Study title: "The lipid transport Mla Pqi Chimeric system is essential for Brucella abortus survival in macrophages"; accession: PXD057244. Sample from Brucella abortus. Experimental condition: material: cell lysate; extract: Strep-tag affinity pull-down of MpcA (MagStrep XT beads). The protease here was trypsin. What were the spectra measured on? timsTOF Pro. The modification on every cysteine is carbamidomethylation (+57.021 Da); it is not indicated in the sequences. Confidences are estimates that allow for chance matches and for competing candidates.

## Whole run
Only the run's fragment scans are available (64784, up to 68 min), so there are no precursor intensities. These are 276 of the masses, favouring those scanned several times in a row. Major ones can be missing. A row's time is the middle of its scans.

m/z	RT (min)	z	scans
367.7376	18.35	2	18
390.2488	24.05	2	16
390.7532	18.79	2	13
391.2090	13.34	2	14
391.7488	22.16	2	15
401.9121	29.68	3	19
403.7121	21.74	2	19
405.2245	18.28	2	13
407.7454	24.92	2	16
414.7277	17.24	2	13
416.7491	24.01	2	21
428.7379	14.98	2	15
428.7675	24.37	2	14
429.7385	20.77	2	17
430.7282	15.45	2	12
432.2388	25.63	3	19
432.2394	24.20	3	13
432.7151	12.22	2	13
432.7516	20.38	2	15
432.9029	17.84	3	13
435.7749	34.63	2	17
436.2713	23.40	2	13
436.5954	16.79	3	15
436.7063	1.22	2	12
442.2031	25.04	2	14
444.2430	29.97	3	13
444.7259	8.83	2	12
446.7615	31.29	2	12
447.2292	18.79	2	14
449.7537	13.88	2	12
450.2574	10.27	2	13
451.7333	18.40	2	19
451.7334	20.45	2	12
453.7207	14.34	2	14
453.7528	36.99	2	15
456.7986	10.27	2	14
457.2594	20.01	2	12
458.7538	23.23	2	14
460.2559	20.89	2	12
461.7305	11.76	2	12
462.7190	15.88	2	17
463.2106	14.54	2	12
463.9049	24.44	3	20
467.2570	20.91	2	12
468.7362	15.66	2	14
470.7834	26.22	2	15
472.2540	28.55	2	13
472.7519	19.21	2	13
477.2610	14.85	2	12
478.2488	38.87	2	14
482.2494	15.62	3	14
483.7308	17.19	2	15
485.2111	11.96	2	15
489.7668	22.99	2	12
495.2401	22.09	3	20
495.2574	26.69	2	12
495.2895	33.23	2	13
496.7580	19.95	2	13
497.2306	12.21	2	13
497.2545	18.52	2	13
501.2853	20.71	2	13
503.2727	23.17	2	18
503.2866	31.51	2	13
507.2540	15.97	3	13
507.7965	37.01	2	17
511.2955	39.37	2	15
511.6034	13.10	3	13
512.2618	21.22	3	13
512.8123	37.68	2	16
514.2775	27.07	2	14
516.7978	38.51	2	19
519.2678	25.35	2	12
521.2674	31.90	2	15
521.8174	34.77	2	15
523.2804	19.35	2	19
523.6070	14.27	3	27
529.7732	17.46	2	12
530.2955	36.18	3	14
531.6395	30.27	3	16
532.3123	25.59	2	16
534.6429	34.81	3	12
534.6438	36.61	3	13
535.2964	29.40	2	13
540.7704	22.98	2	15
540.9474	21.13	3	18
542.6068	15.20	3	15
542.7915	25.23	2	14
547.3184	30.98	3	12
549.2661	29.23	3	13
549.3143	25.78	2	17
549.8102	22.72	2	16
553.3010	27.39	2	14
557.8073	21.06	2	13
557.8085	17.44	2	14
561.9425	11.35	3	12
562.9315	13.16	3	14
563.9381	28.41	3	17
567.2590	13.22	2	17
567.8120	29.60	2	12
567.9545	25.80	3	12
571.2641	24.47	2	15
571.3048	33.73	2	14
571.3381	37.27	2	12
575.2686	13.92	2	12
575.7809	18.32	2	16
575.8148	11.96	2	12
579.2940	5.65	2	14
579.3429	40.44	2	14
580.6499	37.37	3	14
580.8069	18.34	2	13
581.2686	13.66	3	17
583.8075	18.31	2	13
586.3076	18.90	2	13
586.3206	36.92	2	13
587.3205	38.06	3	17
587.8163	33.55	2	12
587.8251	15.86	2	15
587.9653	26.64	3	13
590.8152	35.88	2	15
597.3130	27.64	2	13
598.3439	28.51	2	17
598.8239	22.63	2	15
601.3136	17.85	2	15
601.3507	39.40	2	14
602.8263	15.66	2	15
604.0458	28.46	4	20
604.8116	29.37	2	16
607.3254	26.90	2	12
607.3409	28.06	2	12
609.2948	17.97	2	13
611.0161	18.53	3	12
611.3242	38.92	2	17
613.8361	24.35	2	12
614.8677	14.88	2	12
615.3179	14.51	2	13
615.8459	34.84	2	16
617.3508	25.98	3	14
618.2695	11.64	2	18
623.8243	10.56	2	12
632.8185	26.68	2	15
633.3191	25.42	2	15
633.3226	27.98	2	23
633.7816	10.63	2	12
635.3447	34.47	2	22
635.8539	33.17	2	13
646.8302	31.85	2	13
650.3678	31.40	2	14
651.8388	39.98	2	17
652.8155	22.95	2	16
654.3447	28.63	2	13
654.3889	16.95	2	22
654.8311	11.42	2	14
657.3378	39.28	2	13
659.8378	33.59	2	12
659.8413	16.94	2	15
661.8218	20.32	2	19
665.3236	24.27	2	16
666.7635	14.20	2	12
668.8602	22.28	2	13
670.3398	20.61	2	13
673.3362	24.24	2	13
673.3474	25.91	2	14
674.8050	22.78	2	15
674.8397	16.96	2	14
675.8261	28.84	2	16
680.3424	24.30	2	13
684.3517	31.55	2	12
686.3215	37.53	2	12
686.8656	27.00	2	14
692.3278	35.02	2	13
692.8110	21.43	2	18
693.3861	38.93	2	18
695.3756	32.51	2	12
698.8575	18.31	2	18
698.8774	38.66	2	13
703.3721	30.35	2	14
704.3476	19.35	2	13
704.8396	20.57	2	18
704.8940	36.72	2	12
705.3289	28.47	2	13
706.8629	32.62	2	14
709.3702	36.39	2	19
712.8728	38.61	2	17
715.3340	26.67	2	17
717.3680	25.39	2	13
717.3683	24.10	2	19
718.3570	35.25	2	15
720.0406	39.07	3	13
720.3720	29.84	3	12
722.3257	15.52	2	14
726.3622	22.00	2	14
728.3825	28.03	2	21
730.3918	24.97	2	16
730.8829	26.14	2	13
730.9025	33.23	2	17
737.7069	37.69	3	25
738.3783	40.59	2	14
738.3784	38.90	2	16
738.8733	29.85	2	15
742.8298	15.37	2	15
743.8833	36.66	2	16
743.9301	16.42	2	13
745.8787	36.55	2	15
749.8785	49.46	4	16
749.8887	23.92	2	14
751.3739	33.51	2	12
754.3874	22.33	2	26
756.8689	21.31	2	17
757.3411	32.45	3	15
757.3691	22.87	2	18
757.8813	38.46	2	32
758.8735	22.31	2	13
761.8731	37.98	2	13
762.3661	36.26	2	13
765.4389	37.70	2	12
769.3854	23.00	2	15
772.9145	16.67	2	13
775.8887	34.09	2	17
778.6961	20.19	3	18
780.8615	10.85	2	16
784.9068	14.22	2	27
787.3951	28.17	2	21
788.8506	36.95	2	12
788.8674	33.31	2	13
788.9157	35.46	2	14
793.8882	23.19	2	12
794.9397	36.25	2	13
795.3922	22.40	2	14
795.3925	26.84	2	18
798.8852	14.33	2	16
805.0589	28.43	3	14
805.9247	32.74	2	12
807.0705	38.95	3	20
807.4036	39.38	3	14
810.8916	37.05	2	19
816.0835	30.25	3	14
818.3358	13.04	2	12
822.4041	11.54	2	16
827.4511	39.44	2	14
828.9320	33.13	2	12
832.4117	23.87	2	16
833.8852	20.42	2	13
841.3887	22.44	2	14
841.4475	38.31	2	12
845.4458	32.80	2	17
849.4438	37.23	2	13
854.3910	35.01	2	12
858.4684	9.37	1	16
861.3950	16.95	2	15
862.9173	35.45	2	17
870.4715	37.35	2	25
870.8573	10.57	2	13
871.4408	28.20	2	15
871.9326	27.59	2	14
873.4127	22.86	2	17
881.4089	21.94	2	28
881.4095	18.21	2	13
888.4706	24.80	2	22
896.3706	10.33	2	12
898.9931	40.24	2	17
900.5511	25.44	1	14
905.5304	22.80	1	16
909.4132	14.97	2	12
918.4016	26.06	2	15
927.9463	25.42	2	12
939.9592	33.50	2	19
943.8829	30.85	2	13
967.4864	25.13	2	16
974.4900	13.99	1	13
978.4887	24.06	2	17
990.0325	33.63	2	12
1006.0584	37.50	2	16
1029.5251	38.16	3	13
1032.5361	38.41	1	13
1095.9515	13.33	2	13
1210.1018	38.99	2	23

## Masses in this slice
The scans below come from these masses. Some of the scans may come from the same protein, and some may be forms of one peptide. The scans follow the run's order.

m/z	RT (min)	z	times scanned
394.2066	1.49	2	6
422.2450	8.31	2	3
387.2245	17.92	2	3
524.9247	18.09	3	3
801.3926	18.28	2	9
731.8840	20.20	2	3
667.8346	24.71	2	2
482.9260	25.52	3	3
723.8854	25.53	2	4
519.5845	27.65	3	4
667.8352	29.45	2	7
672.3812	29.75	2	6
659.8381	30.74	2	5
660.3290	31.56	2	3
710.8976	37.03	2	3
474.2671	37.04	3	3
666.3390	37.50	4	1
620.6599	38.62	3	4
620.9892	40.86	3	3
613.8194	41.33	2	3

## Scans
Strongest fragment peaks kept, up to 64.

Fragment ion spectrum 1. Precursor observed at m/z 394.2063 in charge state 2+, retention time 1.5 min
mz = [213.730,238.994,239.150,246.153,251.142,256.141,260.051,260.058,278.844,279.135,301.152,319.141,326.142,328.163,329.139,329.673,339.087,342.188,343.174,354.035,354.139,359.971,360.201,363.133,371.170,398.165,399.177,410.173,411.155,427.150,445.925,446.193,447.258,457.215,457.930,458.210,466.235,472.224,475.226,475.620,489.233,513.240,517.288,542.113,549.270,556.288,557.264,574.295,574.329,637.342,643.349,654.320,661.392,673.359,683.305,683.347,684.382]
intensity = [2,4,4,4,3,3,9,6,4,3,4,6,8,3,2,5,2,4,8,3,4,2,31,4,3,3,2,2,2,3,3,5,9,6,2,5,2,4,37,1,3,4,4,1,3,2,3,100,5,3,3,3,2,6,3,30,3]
Sequence: NVVDNAR, probability 0.99
Protein: Serine hydroxymethyltransferase (glyA, Q57DY5)
Marked peaks:
246.153	y2
279.135	y5-NH3 2+
342.188	y3-H2O
343.174	y3-NH3
360.201	y3
457.215	y4-H2O
475.226	y4
556.288	y5-H2O
557.264	y5-NH3
574.295	y5
673.359	y6

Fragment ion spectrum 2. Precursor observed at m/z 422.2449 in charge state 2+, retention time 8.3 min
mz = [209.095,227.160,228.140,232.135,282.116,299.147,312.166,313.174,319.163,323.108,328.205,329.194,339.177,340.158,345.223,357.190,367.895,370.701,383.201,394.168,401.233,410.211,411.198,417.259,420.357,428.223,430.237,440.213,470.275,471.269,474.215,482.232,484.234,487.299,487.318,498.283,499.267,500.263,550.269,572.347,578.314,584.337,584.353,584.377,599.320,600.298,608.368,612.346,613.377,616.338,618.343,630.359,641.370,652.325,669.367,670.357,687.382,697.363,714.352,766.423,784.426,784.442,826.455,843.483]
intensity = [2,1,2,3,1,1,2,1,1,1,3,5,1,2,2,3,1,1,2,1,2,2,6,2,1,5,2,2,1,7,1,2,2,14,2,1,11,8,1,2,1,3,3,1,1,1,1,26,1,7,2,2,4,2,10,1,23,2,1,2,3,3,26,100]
Sequence: RAEAALGR, probability 0.99
Protein: Serine hydroxymethyltransferase (glyA, Q57DY5)
Marked peaks:
329.194	a3
339.177	b3-H2O
340.158	b3-NH3
345.223	y3
357.190	b3
410.211	b4-H2O
411.198	b4-NH3
428.223	b4
470.275	y5-NH3
471.269	a5
482.232	b5-NH3
487.299	y5
499.267	b5
584.353	a6
599.320	y6-NH3
612.346	b6
616.338	y6
641.370	a7
669.367	b7
670.357	y7-NH3
687.382	y7
843.483	prec

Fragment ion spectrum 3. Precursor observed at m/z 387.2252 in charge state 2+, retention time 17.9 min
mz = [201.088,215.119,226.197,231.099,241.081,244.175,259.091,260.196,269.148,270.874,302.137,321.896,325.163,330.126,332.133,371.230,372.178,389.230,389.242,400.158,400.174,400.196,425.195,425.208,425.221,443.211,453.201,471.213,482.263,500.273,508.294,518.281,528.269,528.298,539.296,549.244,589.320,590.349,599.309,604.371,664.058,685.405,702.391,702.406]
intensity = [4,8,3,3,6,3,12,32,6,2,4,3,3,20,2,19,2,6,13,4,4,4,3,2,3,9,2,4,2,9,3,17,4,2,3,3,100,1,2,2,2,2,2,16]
Sequence: ALAEELK, probability 0.75; else ALAEEIK, probability 0.20
Mass alone cannot separate the I and L versions.
Protein: Serine hydroxymethyltransferase (glyA, Q57DY5)
Marked peaks for the first candidate:
201.088	int. AE
231.099	int. EE-CO
241.081	int. EE-H2O
259.091	int. EE
260.196	y2
371.230	y3-H2O
372.178	int. EEL
389.242	y3
443.211	int. LAEE
500.273	y4-H2O
518.281	y4
589.320	y5
702.406	y6

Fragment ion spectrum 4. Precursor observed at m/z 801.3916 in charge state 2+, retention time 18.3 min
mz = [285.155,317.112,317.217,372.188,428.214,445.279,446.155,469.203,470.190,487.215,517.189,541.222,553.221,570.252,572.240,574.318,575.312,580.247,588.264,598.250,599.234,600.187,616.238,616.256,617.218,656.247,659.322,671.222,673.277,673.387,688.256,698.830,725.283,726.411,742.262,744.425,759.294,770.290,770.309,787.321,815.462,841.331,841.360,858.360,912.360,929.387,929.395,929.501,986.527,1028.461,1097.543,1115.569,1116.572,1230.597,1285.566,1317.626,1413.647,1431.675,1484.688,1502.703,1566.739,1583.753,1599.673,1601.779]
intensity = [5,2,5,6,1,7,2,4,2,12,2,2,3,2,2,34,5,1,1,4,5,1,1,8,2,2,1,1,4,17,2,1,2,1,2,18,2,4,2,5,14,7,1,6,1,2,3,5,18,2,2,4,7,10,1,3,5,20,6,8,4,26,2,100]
Sequence: VANSDEGNAAVEQAVK, probability 0.99
Protein: Serine hydroxymethyltransferase (glyA, Q57DY5)
Marked peaks:
285.155	b3
317.112	int. NSD
317.217	y3
372.188	b4
428.214	int. AVEQ
445.279	y4
469.203	b5-H2O
470.190	b5-NH3
487.215	b5
574.318	y5
588.264	a6
598.250	b6-H2O
599.234	b6-NH3
616.256	b6
656.247	b7-NH3
659.322	y13 2+
673.277	b7
673.387	y6
726.411	y7-H2O
744.425	y7
770.290	b8-NH3
787.321	b8
815.462	y8
841.331	b9-NH3
858.360	b9
912.360	b10-NH3
929.395	b10
929.501	y9
986.527	y10
1028.461	b11
1115.569	y11
1230.597	y12
1285.566	b13
1317.626	y13
1413.647	y14-H2O
1431.675	y14
1484.688	y15-H2O
1502.703	y15
1601.779	prec

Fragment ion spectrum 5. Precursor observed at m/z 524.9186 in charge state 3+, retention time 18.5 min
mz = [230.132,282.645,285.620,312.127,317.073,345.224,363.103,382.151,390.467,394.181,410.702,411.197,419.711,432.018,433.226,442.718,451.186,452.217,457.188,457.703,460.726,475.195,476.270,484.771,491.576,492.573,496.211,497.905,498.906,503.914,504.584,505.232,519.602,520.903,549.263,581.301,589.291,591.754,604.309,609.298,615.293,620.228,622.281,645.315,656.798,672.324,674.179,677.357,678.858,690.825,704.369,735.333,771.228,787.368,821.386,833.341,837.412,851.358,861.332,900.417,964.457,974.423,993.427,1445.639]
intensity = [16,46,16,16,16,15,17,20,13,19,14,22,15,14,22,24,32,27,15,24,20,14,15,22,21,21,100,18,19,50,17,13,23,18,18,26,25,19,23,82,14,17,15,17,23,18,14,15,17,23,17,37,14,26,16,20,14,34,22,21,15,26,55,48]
Sequence: KDDHLLDM(ox)DEVAR, probability 0.98
Protein: Serine hydroxymethyltransferase (glyA, Q57DY5)
Marked peaks:
345.224	y3
410.702	b7-NH3 2+
496.211	b4
581.301	a5
589.291	y5
609.298	b5
656.798	y11-NH3 2+
704.369	b6-H2O
833.341	y7-H2O
837.412	b7
851.358	y7
964.457	y8

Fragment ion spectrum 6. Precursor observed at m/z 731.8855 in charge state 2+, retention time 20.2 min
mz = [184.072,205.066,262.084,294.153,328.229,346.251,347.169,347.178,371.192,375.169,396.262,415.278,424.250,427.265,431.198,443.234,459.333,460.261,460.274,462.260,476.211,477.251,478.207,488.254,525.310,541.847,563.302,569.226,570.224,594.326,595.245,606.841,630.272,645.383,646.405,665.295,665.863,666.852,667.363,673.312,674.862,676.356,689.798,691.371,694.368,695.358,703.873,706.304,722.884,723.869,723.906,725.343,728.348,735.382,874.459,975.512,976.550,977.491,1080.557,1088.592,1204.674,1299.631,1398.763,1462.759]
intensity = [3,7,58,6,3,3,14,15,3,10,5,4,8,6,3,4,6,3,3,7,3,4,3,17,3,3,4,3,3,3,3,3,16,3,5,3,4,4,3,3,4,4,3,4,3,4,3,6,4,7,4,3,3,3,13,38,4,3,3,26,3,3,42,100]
Sequence: GGM(ox)ILTNDADIAKK, probability 0.99
Protein: Serine hydroxymethyltransferase (glyA, Q57DY5)
Marked peaks:
262.084	b3
346.251	y3
371.192	int. ADIA
375.169	b4
459.333	y4
460.261	a5
488.254	b5
645.383	y6
665.863	y12-H2O 2+
674.862	y12 2+
694.368	y13-H2O 2+
722.884	prec-H2O 2+
874.459	y8
975.512	y9
1088.592	y10
1299.631	b13-NH3
1462.759	prec

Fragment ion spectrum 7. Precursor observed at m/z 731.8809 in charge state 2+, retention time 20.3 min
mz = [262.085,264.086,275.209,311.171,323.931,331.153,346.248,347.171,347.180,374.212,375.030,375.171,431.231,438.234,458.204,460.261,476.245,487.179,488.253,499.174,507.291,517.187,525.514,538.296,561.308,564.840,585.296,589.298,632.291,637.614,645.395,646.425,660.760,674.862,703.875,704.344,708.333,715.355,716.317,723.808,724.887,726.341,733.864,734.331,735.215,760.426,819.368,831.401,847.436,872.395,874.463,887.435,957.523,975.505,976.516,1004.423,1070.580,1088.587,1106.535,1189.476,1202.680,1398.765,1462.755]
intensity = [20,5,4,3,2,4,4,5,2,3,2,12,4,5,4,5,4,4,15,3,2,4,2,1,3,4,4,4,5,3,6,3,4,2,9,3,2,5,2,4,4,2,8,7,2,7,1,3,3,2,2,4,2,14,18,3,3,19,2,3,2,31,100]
Same precursor as scan 6 and at about the same time. Shared peaks include that scan's b4, b5, y3, y6, y8, y9, y10 and y12 2+.
Sequence: GGM(ox)ILTNDADIAKK, probability 0.99
Protein: Serine hydroxymethyltransferase (glyA, Q57DY5)
Marked peaks:
262.085	b3
275.209	y2
311.171	b4-CH4SO
346.248	y3
374.212	int. M(ox)IL
375.171	b4
431.231	int. GM(ox)IL
460.261	a5
488.253	b5
561.308	a6
589.298	b6
645.395	y6
674.862	y12 2+
760.426	y7
872.395	b9-NH3
874.463	y8
975.505	y9
1004.423	b10
1070.580	y10-H2O
1088.587	y10
1462.755	prec

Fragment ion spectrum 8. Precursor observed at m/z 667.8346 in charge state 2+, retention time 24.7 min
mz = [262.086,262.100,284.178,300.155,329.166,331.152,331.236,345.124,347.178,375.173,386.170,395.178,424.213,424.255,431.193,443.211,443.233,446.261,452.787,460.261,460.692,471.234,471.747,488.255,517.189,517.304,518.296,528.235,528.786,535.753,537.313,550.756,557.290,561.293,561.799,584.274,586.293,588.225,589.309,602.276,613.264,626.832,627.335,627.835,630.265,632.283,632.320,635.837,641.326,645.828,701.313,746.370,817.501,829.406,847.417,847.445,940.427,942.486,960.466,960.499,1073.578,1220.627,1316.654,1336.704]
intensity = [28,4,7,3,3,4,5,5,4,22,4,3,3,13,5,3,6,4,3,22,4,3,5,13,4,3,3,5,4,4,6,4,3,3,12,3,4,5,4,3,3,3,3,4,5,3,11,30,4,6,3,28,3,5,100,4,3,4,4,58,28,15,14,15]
Against scan 7, the neutral mass is about 128.09 Da lighter. Shared peaks include that scan's b3, b4, b5 and b6. Moved by the same mass: scan 7's y6 to 517.304 (y5 here), y7 to 632.320 (y6 here), y8 to 746.370 (y7 here), y9 to 847.417 (y8 here), y10 to 960.499 (y9 here).
Sequence: GGM(ox)ILTNDADIAK, probability 0.99
Protein: Serine hydroxymethyltransferase (glyA, Q57DY5)
Marked peaks:
262.086	b3
300.155	int. ADI
331.236	y3
347.178	a4
375.173	b4
424.213	y8 2+
424.255	b5-CH4SO
446.261	y4
460.261	a5
471.747	y9-H2O 2+
488.255	b5
517.304	y5
528.786	y10-NH3 2+
589.309	b6
632.320	y6
635.837	prec-CH4SO 2+
746.370	y7
829.406	y8-H2O
847.417	y8
942.486	y9-H2O
960.499	y9
1073.578	y10
1220.627	y11

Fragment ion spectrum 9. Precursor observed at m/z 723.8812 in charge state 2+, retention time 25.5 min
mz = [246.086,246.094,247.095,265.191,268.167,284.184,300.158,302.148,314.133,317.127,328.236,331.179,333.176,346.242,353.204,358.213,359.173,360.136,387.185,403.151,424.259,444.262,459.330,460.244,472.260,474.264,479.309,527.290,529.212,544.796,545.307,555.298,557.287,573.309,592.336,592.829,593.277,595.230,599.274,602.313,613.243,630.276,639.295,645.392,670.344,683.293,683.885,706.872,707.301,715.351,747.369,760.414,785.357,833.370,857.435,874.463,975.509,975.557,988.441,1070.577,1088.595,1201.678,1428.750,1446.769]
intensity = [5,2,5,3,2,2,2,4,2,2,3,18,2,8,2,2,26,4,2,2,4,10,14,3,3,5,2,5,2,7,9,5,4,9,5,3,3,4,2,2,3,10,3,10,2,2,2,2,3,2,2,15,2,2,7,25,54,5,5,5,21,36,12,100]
Against scan 7, the neutral mass is about 16.00 Da lighter. Shared peaks include that scan's y3, y6, y7, y8, y9 and y10. Moved by the same mass: that scan's b4 to 359.173, b5 to 472.260, b6 to 573.309, b10 to 988.441.
Sequence: GGMILTNDADIAKK, probability 0.99
Protein: Serine hydroxymethyltransferase (glyA, Q57DY5)
Marked peaks:
246.094	b3
328.236	y3-H2O
331.179	a4
346.242	y3
358.213	int. MIL
359.173	b4
444.262	a5
459.330	y4
472.260	b5
544.796	y10 2+
555.298	b6-H2O
573.309	b6
592.336	y11-H2O 2+
592.829	y11-NH3 2+
645.392	y6
760.414	y7
785.357	b8-NH3
857.435	y8-NH3
874.463	y8
975.509	y9
988.441	b10
1070.577	y10-H2O
1088.595	y10
1201.678	y11
1446.769	prec

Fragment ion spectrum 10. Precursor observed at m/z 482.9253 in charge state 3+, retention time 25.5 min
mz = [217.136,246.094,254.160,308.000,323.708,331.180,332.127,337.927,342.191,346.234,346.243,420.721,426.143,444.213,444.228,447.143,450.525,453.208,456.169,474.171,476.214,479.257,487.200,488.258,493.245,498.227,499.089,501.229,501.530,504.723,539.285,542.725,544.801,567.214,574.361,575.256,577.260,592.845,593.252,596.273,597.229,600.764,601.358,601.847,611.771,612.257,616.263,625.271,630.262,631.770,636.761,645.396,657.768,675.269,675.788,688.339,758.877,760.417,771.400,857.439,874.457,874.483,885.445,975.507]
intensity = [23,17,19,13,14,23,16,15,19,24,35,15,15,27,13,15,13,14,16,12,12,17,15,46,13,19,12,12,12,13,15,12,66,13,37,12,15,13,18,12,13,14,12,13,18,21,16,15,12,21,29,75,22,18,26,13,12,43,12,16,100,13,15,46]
The same neutral mass as scan 9, at another charge and at about the same time. Shared peaks include that scan's b3, y3, y6, y7, y8, y9 and y10 2+.
Sequence: GGMILTNDADIAKK, probability 0.99
Protein: Serine hydroxymethyltransferase (glyA, Q57DY5)
Marked peaks:
246.094	b3
346.243	y3
479.257	y9-H2O 2+
488.258	y9 2+
544.801	y10 2+
574.361	y5
645.396	y6
760.417	y7
857.439	y8-NH3
874.457	y8
975.507	y9

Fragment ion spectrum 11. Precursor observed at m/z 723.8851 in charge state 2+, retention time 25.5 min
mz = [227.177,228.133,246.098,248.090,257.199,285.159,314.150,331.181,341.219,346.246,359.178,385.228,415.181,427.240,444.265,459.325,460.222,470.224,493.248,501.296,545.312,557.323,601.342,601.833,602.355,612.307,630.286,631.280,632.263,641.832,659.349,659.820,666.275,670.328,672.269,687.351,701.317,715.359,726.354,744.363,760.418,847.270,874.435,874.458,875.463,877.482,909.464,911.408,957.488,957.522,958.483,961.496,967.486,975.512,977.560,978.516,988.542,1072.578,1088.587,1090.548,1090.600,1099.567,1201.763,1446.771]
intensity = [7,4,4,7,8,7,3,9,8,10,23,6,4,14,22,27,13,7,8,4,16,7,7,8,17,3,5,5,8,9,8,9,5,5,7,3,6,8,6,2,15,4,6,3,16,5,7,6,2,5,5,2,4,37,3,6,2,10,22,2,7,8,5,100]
Same neutral mass as scan 10, at another charge and at about the same time. Recurring here: that scan's y3, y7, y8 and y9.
Sequence: GGMILTNDADIAKK, probability 0.99
Protein: Serine hydroxymethyltransferase (glyA, Q57DY5)
Marked peaks:
257.199	y2-H2O
331.181	a4
346.246	y3
359.178	b4
415.181	int. DADI
459.325	y4
557.323	y5-NH3
601.342	y11 2+
641.832	b13-H2O 2+
659.349	a7
670.328	b7-NH3
687.351	b7
715.359	prec-NH3 2+
760.418	y7
874.458	y8
957.488	y9-H2O
958.483	y9-NH3
975.512	y9
1088.587	y10

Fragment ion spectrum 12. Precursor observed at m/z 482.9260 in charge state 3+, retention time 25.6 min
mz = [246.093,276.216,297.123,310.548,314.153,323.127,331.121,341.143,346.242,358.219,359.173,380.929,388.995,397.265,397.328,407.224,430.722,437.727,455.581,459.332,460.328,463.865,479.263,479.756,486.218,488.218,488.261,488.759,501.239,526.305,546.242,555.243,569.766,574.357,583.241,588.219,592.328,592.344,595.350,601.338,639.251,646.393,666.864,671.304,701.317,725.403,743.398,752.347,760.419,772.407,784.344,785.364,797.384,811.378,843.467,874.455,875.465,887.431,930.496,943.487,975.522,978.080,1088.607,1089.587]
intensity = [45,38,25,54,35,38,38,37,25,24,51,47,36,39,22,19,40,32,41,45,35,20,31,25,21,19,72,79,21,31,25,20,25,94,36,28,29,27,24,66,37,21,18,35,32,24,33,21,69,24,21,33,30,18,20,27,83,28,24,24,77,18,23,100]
The same neutral mass as scan 11, in a different charge state and at about the same time. The peaks in common include scan 11's b4, y3, y4, y7, y8, y9, y10 and y11 2+.
Sequence: GGMILTNDADIAKK, probability 0.99
Protein: Serine hydroxymethyltransferase (glyA, Q57DY5)
Marked peaks:
246.093	b3
346.242	y3
358.219	int. MIL
359.173	b4
437.727	y8 2+
459.332	y4
488.261	y9 2+
488.759	y9 2+ isotope
574.357	y5
592.344	y11-H2O 2+
601.338	y11 2+
666.864	y12 2+
743.398	y7-NH3
760.419	y7
785.364	b8-NH3
874.455	y8
975.522	y9
1088.607	y10

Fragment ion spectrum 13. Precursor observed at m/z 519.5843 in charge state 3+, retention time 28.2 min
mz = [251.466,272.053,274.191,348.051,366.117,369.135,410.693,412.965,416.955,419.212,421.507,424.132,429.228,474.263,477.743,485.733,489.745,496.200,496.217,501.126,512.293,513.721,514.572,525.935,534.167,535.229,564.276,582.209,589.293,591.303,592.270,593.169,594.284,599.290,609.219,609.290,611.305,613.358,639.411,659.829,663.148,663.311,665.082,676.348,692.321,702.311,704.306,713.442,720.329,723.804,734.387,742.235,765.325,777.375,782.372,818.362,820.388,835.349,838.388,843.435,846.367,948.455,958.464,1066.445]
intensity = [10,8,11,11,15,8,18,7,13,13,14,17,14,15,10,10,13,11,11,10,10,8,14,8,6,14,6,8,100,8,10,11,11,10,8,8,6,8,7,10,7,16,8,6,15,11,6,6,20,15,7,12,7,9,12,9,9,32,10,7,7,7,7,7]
Relative to scan 5, the neutral mass is about 16.00 Da lighter. The peaks in common include scan 5's b4, b5 and y5. Shifted by that mass: scan 5's y7 to 835.349, y8 to 948.455.
Sequence: KDDHLLDMDEVAR, probability 0.99
Protein: Serine hydroxymethyltransferase (glyA, Q57DY5)
Marked peaks:
410.693	b7-NH3 2+
419.212	b7 2+
474.263	y4
496.217	b4
589.293	y5
592.270	b5-NH3
609.290	b5
702.311	y6-H2O
720.329	y6
820.388	b7-NH3
835.349	y7
948.455	y8
1066.445	b9-NH3

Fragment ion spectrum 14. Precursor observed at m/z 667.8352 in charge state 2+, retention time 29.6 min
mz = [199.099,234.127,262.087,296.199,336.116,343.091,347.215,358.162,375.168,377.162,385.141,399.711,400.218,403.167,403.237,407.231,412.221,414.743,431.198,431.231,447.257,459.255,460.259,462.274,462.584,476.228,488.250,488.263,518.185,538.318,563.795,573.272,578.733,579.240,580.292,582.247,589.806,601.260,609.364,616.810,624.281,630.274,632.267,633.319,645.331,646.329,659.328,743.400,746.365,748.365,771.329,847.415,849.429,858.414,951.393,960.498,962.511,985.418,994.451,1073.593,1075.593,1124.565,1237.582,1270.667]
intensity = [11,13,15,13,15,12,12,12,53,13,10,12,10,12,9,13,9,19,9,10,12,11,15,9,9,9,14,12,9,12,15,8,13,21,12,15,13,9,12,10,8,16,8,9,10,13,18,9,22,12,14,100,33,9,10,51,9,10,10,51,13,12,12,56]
Same precursor as scan 8, but 5 min later. Shared peaks include scan 8's b3, b4, b5, y7, y8, y9 and y10.
Sequence: GGM(ox)ILTNDADIAK, probability 0.90
Protein: Serine hydroxymethyltransferase (glyA, Q57DY5)
Marked peaks:
262.087	b3
375.168	b4
431.231	int. GM(ox)IL
460.259	a5
488.250	b5
659.328	prec-NH3 2+
746.365	y7
847.415	y8
960.498	y9
1073.593	y10

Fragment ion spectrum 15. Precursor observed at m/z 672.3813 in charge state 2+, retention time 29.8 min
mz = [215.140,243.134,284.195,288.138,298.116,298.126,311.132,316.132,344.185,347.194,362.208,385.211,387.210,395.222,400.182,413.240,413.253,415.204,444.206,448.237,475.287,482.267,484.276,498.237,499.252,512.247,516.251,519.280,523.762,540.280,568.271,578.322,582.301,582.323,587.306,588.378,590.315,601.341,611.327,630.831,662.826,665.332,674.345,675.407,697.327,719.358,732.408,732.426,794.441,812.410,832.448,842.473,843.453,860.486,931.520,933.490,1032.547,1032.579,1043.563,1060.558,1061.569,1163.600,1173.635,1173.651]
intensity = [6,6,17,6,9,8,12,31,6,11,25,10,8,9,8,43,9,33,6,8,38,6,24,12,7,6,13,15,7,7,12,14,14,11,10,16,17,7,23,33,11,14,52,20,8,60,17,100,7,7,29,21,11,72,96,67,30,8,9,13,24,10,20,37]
Sequence: AVLEAQGSILTNK, probability 0.99
Protein: Serine hydroxymethyltransferase (glyA, Q57DY5)
Marked peaks:
215.140	int. LT
243.134	int. LE
284.195	b3
362.208	y3
395.222	b4-H2O
413.240	b4
475.287	y4
484.276	b5
578.322	y11-H2O 2+
588.378	y5
675.407	y6
732.426	y7
842.473	y8-H2O
843.453	y8-NH3
860.486	y8
931.520	y9
1060.558	y10
1173.651	y11

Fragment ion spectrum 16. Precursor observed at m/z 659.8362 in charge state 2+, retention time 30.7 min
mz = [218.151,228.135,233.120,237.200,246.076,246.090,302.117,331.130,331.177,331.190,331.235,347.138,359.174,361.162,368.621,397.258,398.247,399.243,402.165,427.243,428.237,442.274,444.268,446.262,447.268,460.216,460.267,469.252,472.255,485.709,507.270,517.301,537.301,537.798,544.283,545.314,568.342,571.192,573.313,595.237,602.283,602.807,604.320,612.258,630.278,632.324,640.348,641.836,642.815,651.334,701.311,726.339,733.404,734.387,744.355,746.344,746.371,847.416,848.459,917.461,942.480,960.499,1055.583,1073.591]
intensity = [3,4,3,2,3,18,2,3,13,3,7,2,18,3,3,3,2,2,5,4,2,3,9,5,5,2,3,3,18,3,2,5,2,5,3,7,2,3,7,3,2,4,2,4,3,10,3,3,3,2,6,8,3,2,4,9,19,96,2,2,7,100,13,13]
Relative to scan 8, the neutral mass is about 16.00 Da lighter. The peaks in common include scan 8's y3, y4, y5, y6, y7, y8, y9 and y10. Shifted by that mass: that scan's b3 to 246.090, b4 to 359.174, b5 to 472.255, b6 to 573.313.
Sequence: GGMILTNDADIAK, probability 0.99
Protein: Serine hydroxymethyltransferase (glyA, Q57DY5)
Marked peaks:
218.151	y2
246.090	b3
331.235	y3
359.174	b4
402.165	int. TNDA
444.268	a5
446.262	y4
472.255	b5
517.301	y5
537.301	y10 2+
545.314	a6
573.313	b6
602.807	y11 2+
632.324	y6
651.334	prec-NH3 2+
746.371	y7
847.416	y8
942.480	y9-H2O
960.499	y9
1055.583	y10-H2O
1073.591	y10

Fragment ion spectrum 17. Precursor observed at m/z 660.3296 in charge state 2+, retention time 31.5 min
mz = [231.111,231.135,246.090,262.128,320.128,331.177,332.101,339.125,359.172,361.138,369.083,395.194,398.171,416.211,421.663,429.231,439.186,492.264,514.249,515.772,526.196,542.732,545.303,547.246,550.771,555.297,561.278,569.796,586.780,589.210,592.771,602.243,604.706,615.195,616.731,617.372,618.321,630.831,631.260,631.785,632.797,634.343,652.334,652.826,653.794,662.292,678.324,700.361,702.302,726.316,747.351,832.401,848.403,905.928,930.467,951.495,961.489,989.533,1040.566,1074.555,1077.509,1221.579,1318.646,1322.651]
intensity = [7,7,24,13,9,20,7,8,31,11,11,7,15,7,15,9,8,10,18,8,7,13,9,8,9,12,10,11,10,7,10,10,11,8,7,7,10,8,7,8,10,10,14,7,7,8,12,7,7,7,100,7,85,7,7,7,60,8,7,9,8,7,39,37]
Compared with scan 16, the neutral mass is about 0.99 Da heavier. Recurring here: that scan's b3 and b4. Shifted by that mass: that scan's y7 to 747.351, y8 to 848.403, y9 to 961.489, y10 to 1074.555.
Sequence: GGMILTN(deam)DADIAK, probability 0.70; else something else, probability 0.30
Protein: Serine hydroxymethyltransferase (glyA, Q57DY5), if the peptide is right
Marked peaks:
246.090	b3
331.177	a4
359.172	b4
429.231	y4-NH3
555.297	b6-H2O
747.351	y7
848.403	y8
961.489	y9
1074.555	y10

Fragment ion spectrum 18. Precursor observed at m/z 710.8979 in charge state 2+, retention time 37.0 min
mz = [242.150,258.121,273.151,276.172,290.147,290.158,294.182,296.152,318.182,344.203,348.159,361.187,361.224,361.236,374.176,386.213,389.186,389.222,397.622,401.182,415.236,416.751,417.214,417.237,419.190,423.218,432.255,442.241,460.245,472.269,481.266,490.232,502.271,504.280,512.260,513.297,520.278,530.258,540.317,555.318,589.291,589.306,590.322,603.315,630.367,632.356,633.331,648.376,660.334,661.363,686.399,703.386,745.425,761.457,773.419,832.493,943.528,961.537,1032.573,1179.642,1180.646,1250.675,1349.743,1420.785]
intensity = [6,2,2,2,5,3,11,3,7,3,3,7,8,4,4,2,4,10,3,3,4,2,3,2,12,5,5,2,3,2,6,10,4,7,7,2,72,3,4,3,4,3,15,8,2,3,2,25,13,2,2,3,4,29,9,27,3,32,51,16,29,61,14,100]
Sequence: AVAFAEALKPEFK, probability 0.99
Protein: Serine hydroxymethyltransferase (glyA, Q57DY5)
Marked peaks:
242.150	b3
276.172	y2-H2O
290.147	int. AFA
294.182	y2
318.182	int. VAF
361.224	a4
389.222	b4
416.751	y7 2+
419.190	int. AFAE
423.218	y3
442.241	b5-H2O
472.269	y8-H2O 2+
481.266	y8 2+
502.271	y4-H2O
520.278	y4
589.291	b6
590.322	y10 2+
630.367	y5-H2O
648.376	y5
660.334	b7
745.425	a8
761.457	y6
773.419	b8
832.493	y7
943.528	y8-H2O
961.537	y8
1032.573	y9
1179.642	y10
1250.675	y11
1349.743	y12
1420.785	prec

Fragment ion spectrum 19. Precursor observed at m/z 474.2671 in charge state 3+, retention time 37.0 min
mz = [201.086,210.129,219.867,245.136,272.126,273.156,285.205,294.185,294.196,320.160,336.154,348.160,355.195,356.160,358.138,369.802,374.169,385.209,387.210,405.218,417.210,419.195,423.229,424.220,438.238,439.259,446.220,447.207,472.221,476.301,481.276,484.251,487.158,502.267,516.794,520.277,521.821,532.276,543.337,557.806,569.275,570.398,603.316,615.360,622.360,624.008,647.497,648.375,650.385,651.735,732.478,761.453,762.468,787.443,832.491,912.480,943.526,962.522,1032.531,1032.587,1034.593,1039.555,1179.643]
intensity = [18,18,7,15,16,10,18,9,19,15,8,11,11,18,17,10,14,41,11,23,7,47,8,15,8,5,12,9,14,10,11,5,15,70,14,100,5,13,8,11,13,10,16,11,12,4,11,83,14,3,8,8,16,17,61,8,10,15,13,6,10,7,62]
The same neutral mass as scan 18, at another charge and at about the same time. Recurring here: scan 18's y3, y4, y5, y6, y7, y8 2+, y9 and y10.
Sequence: AVAFAEALKPEFK, probability 0.99
Protein: Serine hydroxymethyltransferase (glyA, Q57DY5)
Marked peaks:
272.126	int. AEA
294.185	y2
348.160	int. FAE
385.209	int. AEAL
405.218	y3-H2O
419.195	int. AFAE
423.229	y3
481.276	y8 2+
502.267	y4-H2O
516.794	y9 2+
520.277	y4
648.375	y5
761.453	y6
832.491	y7
943.526	y8-H2O
1032.587	y9
1179.643	y10

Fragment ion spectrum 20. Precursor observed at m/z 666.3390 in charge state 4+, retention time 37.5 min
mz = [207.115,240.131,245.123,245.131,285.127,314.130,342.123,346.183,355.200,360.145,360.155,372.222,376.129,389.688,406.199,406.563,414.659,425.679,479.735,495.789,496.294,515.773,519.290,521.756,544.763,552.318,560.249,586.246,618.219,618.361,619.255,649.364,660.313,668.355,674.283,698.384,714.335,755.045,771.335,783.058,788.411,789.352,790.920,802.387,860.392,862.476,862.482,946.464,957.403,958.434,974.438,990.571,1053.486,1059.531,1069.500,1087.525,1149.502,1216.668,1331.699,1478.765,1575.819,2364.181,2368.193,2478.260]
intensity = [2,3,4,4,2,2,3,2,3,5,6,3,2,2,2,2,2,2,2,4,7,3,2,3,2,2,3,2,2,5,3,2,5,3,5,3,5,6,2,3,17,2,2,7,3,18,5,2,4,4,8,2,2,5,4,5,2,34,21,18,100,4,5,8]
Sequence: ANITCNKN(deam)GIPFDPEKPFVTSGVR, probability 0.90
Protein: Serine hydroxymethyltransferase (glyA, Q57DY5)
Marked peaks:
245.131	int. PF
355.200	int. PEK
360.155	int. PFD
376.129	int. TCN
495.789	y9 2+
519.290	y5
560.249	b5
618.361	y6
698.384	int. PEKPFV
755.045	y20 3+
788.411	y14 2+
802.387	b7
862.476	y8
957.403	b9-NH3
974.438	b9
990.571	y9
1059.531	a10
1069.500	b10-H2O
1087.525	b10
1216.668	y11
1331.699	y12
1478.765	y13
1575.819	y14
2364.181	y21

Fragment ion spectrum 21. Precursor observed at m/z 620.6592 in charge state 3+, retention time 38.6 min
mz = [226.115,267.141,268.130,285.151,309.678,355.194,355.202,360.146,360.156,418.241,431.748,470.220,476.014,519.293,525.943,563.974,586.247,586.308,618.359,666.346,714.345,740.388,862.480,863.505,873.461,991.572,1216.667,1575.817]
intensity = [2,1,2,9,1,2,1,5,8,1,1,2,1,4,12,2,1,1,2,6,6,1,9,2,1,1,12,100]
Relative to scan 20, the neutral mass is about 802.37 Da lighter. Recurring here: scan 20's y5, y6, y8, y11 and y14. Shifted by that mass: that scan's b10 to 285.151 (b3 here).
Sequence: NGIPFDPEKPFVTSGVR, probability 0.99
Protein: Serine hydroxymethyltransferase (glyA, Q57DY5)
Marked peaks:
267.141	b3-H2O
268.130	b3-NH3
285.151	b3
309.678	y6 2+
360.156	int. PFD
418.241	y4
431.748	y8 2+
519.293	y5
525.943	y14 3+
586.247	int. PFDPE
618.359	y6
666.346	y12 2+
714.345	int. PFDPEK
862.480	y8
873.461	y16 2+
1216.667	y11
1575.817	y14

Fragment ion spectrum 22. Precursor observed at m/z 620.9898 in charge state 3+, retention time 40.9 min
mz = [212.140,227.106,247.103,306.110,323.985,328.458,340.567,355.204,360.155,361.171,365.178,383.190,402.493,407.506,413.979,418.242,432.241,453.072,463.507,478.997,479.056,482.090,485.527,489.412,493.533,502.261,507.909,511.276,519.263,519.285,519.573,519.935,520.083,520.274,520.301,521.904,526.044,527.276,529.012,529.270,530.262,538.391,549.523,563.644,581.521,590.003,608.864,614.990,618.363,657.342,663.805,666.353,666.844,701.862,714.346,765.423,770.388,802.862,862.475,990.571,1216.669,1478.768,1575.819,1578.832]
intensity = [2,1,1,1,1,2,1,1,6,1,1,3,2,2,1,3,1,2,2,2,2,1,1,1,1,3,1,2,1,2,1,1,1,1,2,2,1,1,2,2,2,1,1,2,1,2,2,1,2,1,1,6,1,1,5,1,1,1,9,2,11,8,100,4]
Compared with scan 21, the neutral mass is about 0.99 Da heavier. The peaks in common include scan 21's y4, y5, y6, y8, y11, y12 2+ and y14.
Sequence: N(deam)GIPFDPEKPFVTSGVR, probability 0.95
Protein: Serine hydroxymethyltransferase (glyA, Q57DY5)
Marked peaks:
360.155	int. PFD
365.178	b4-H2O
383.190	b4
418.242	y4
502.261	y5-NH3
519.285	y5
530.262	b5
614.990	prec-H2O 3+
618.363	y6
657.342	y12-H2O 2+
666.353	y12 2+
714.346	int. PFDPEK
765.423	y7
862.475	y8
990.571	y9
1216.669	y11
1478.768	y13
1575.819	y14

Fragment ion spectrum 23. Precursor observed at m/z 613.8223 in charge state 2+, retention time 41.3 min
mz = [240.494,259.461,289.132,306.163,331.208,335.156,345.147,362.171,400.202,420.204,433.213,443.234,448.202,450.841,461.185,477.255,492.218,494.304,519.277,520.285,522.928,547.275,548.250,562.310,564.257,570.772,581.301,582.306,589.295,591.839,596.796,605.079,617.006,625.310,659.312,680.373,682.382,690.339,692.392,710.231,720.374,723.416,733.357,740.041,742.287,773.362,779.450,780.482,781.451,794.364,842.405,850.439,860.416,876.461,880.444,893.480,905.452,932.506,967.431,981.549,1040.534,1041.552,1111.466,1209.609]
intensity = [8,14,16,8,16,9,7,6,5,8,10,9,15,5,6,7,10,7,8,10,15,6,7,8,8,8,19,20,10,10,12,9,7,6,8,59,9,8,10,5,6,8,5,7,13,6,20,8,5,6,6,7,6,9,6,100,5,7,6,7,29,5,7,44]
Sequence: WFNVVSYGVR, probability 0.99
Protein: Serine hydroxymethyltransferase (glyA, Q57DY5)
Marked peaks:
306.163	a2
331.208	y3
420.204	a3
448.202	b3
477.255	y4-NH3
547.275	b4
581.301	y5
680.373	y6
733.357	b6
779.450	y7
876.461	y8-NH3
893.480	y8
1040.534	y9

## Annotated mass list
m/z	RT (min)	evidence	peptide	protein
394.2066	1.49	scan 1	NVVDNAR	glyA
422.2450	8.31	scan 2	RAEAALGR	glyA
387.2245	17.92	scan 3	ALAEELK (I or L uncertain)	glyA
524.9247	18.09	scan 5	KDDHLLDM(ox)DEVAR	glyA
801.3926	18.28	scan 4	VANSDEGNAAVEQAVK	glyA
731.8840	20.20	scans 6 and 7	GGM(ox)ILTNDADIAKK	glyA
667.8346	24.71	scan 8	GGM(ox)ILTNDADIAK	glyA
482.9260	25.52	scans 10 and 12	GGMILTNDADIAKK	glyA
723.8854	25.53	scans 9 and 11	GGMILTNDADIAKK	glyA
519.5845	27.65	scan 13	KDDHLLDMDEVAR	glyA
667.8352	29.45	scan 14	GGM(ox)ILTNDADIAK	glyA
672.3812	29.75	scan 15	AVLEAQGSILTNK	glyA
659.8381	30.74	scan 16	GGMILTNDADIAK	glyA
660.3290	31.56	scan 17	GGMILTN(deam)DADIAK (uncertain)	glyA, if the peptide is right
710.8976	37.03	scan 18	AVAFAEALKPEFK	glyA
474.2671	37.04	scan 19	AVAFAEALKPEFK	glyA
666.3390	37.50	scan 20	ANITCNKN(deam)GIPFDPEKPFVTSGVR	glyA
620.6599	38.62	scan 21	NGIPFDPEKPFVTSGVR	glyA
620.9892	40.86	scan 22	N(deam)GIPFDPEKPFVTSGVR	glyA
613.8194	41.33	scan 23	WFNVVSYGVR	glyA

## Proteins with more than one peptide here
- Scans 1, 2, 3, 4, 5, 6, 7, 8, 9, 10, 11, 12, 13, 14, 15, 16, 18, 19, 20, 21, 22 and 23: 12 peptides of Serine hydroxymethyltransferase (glyA, Q57DY5). These scans cover residues 54-66, 151-173, 249-262, 284-296, 301-314, 343-374 and 406-421 of its 438 residues. Scan 17 may belong here too.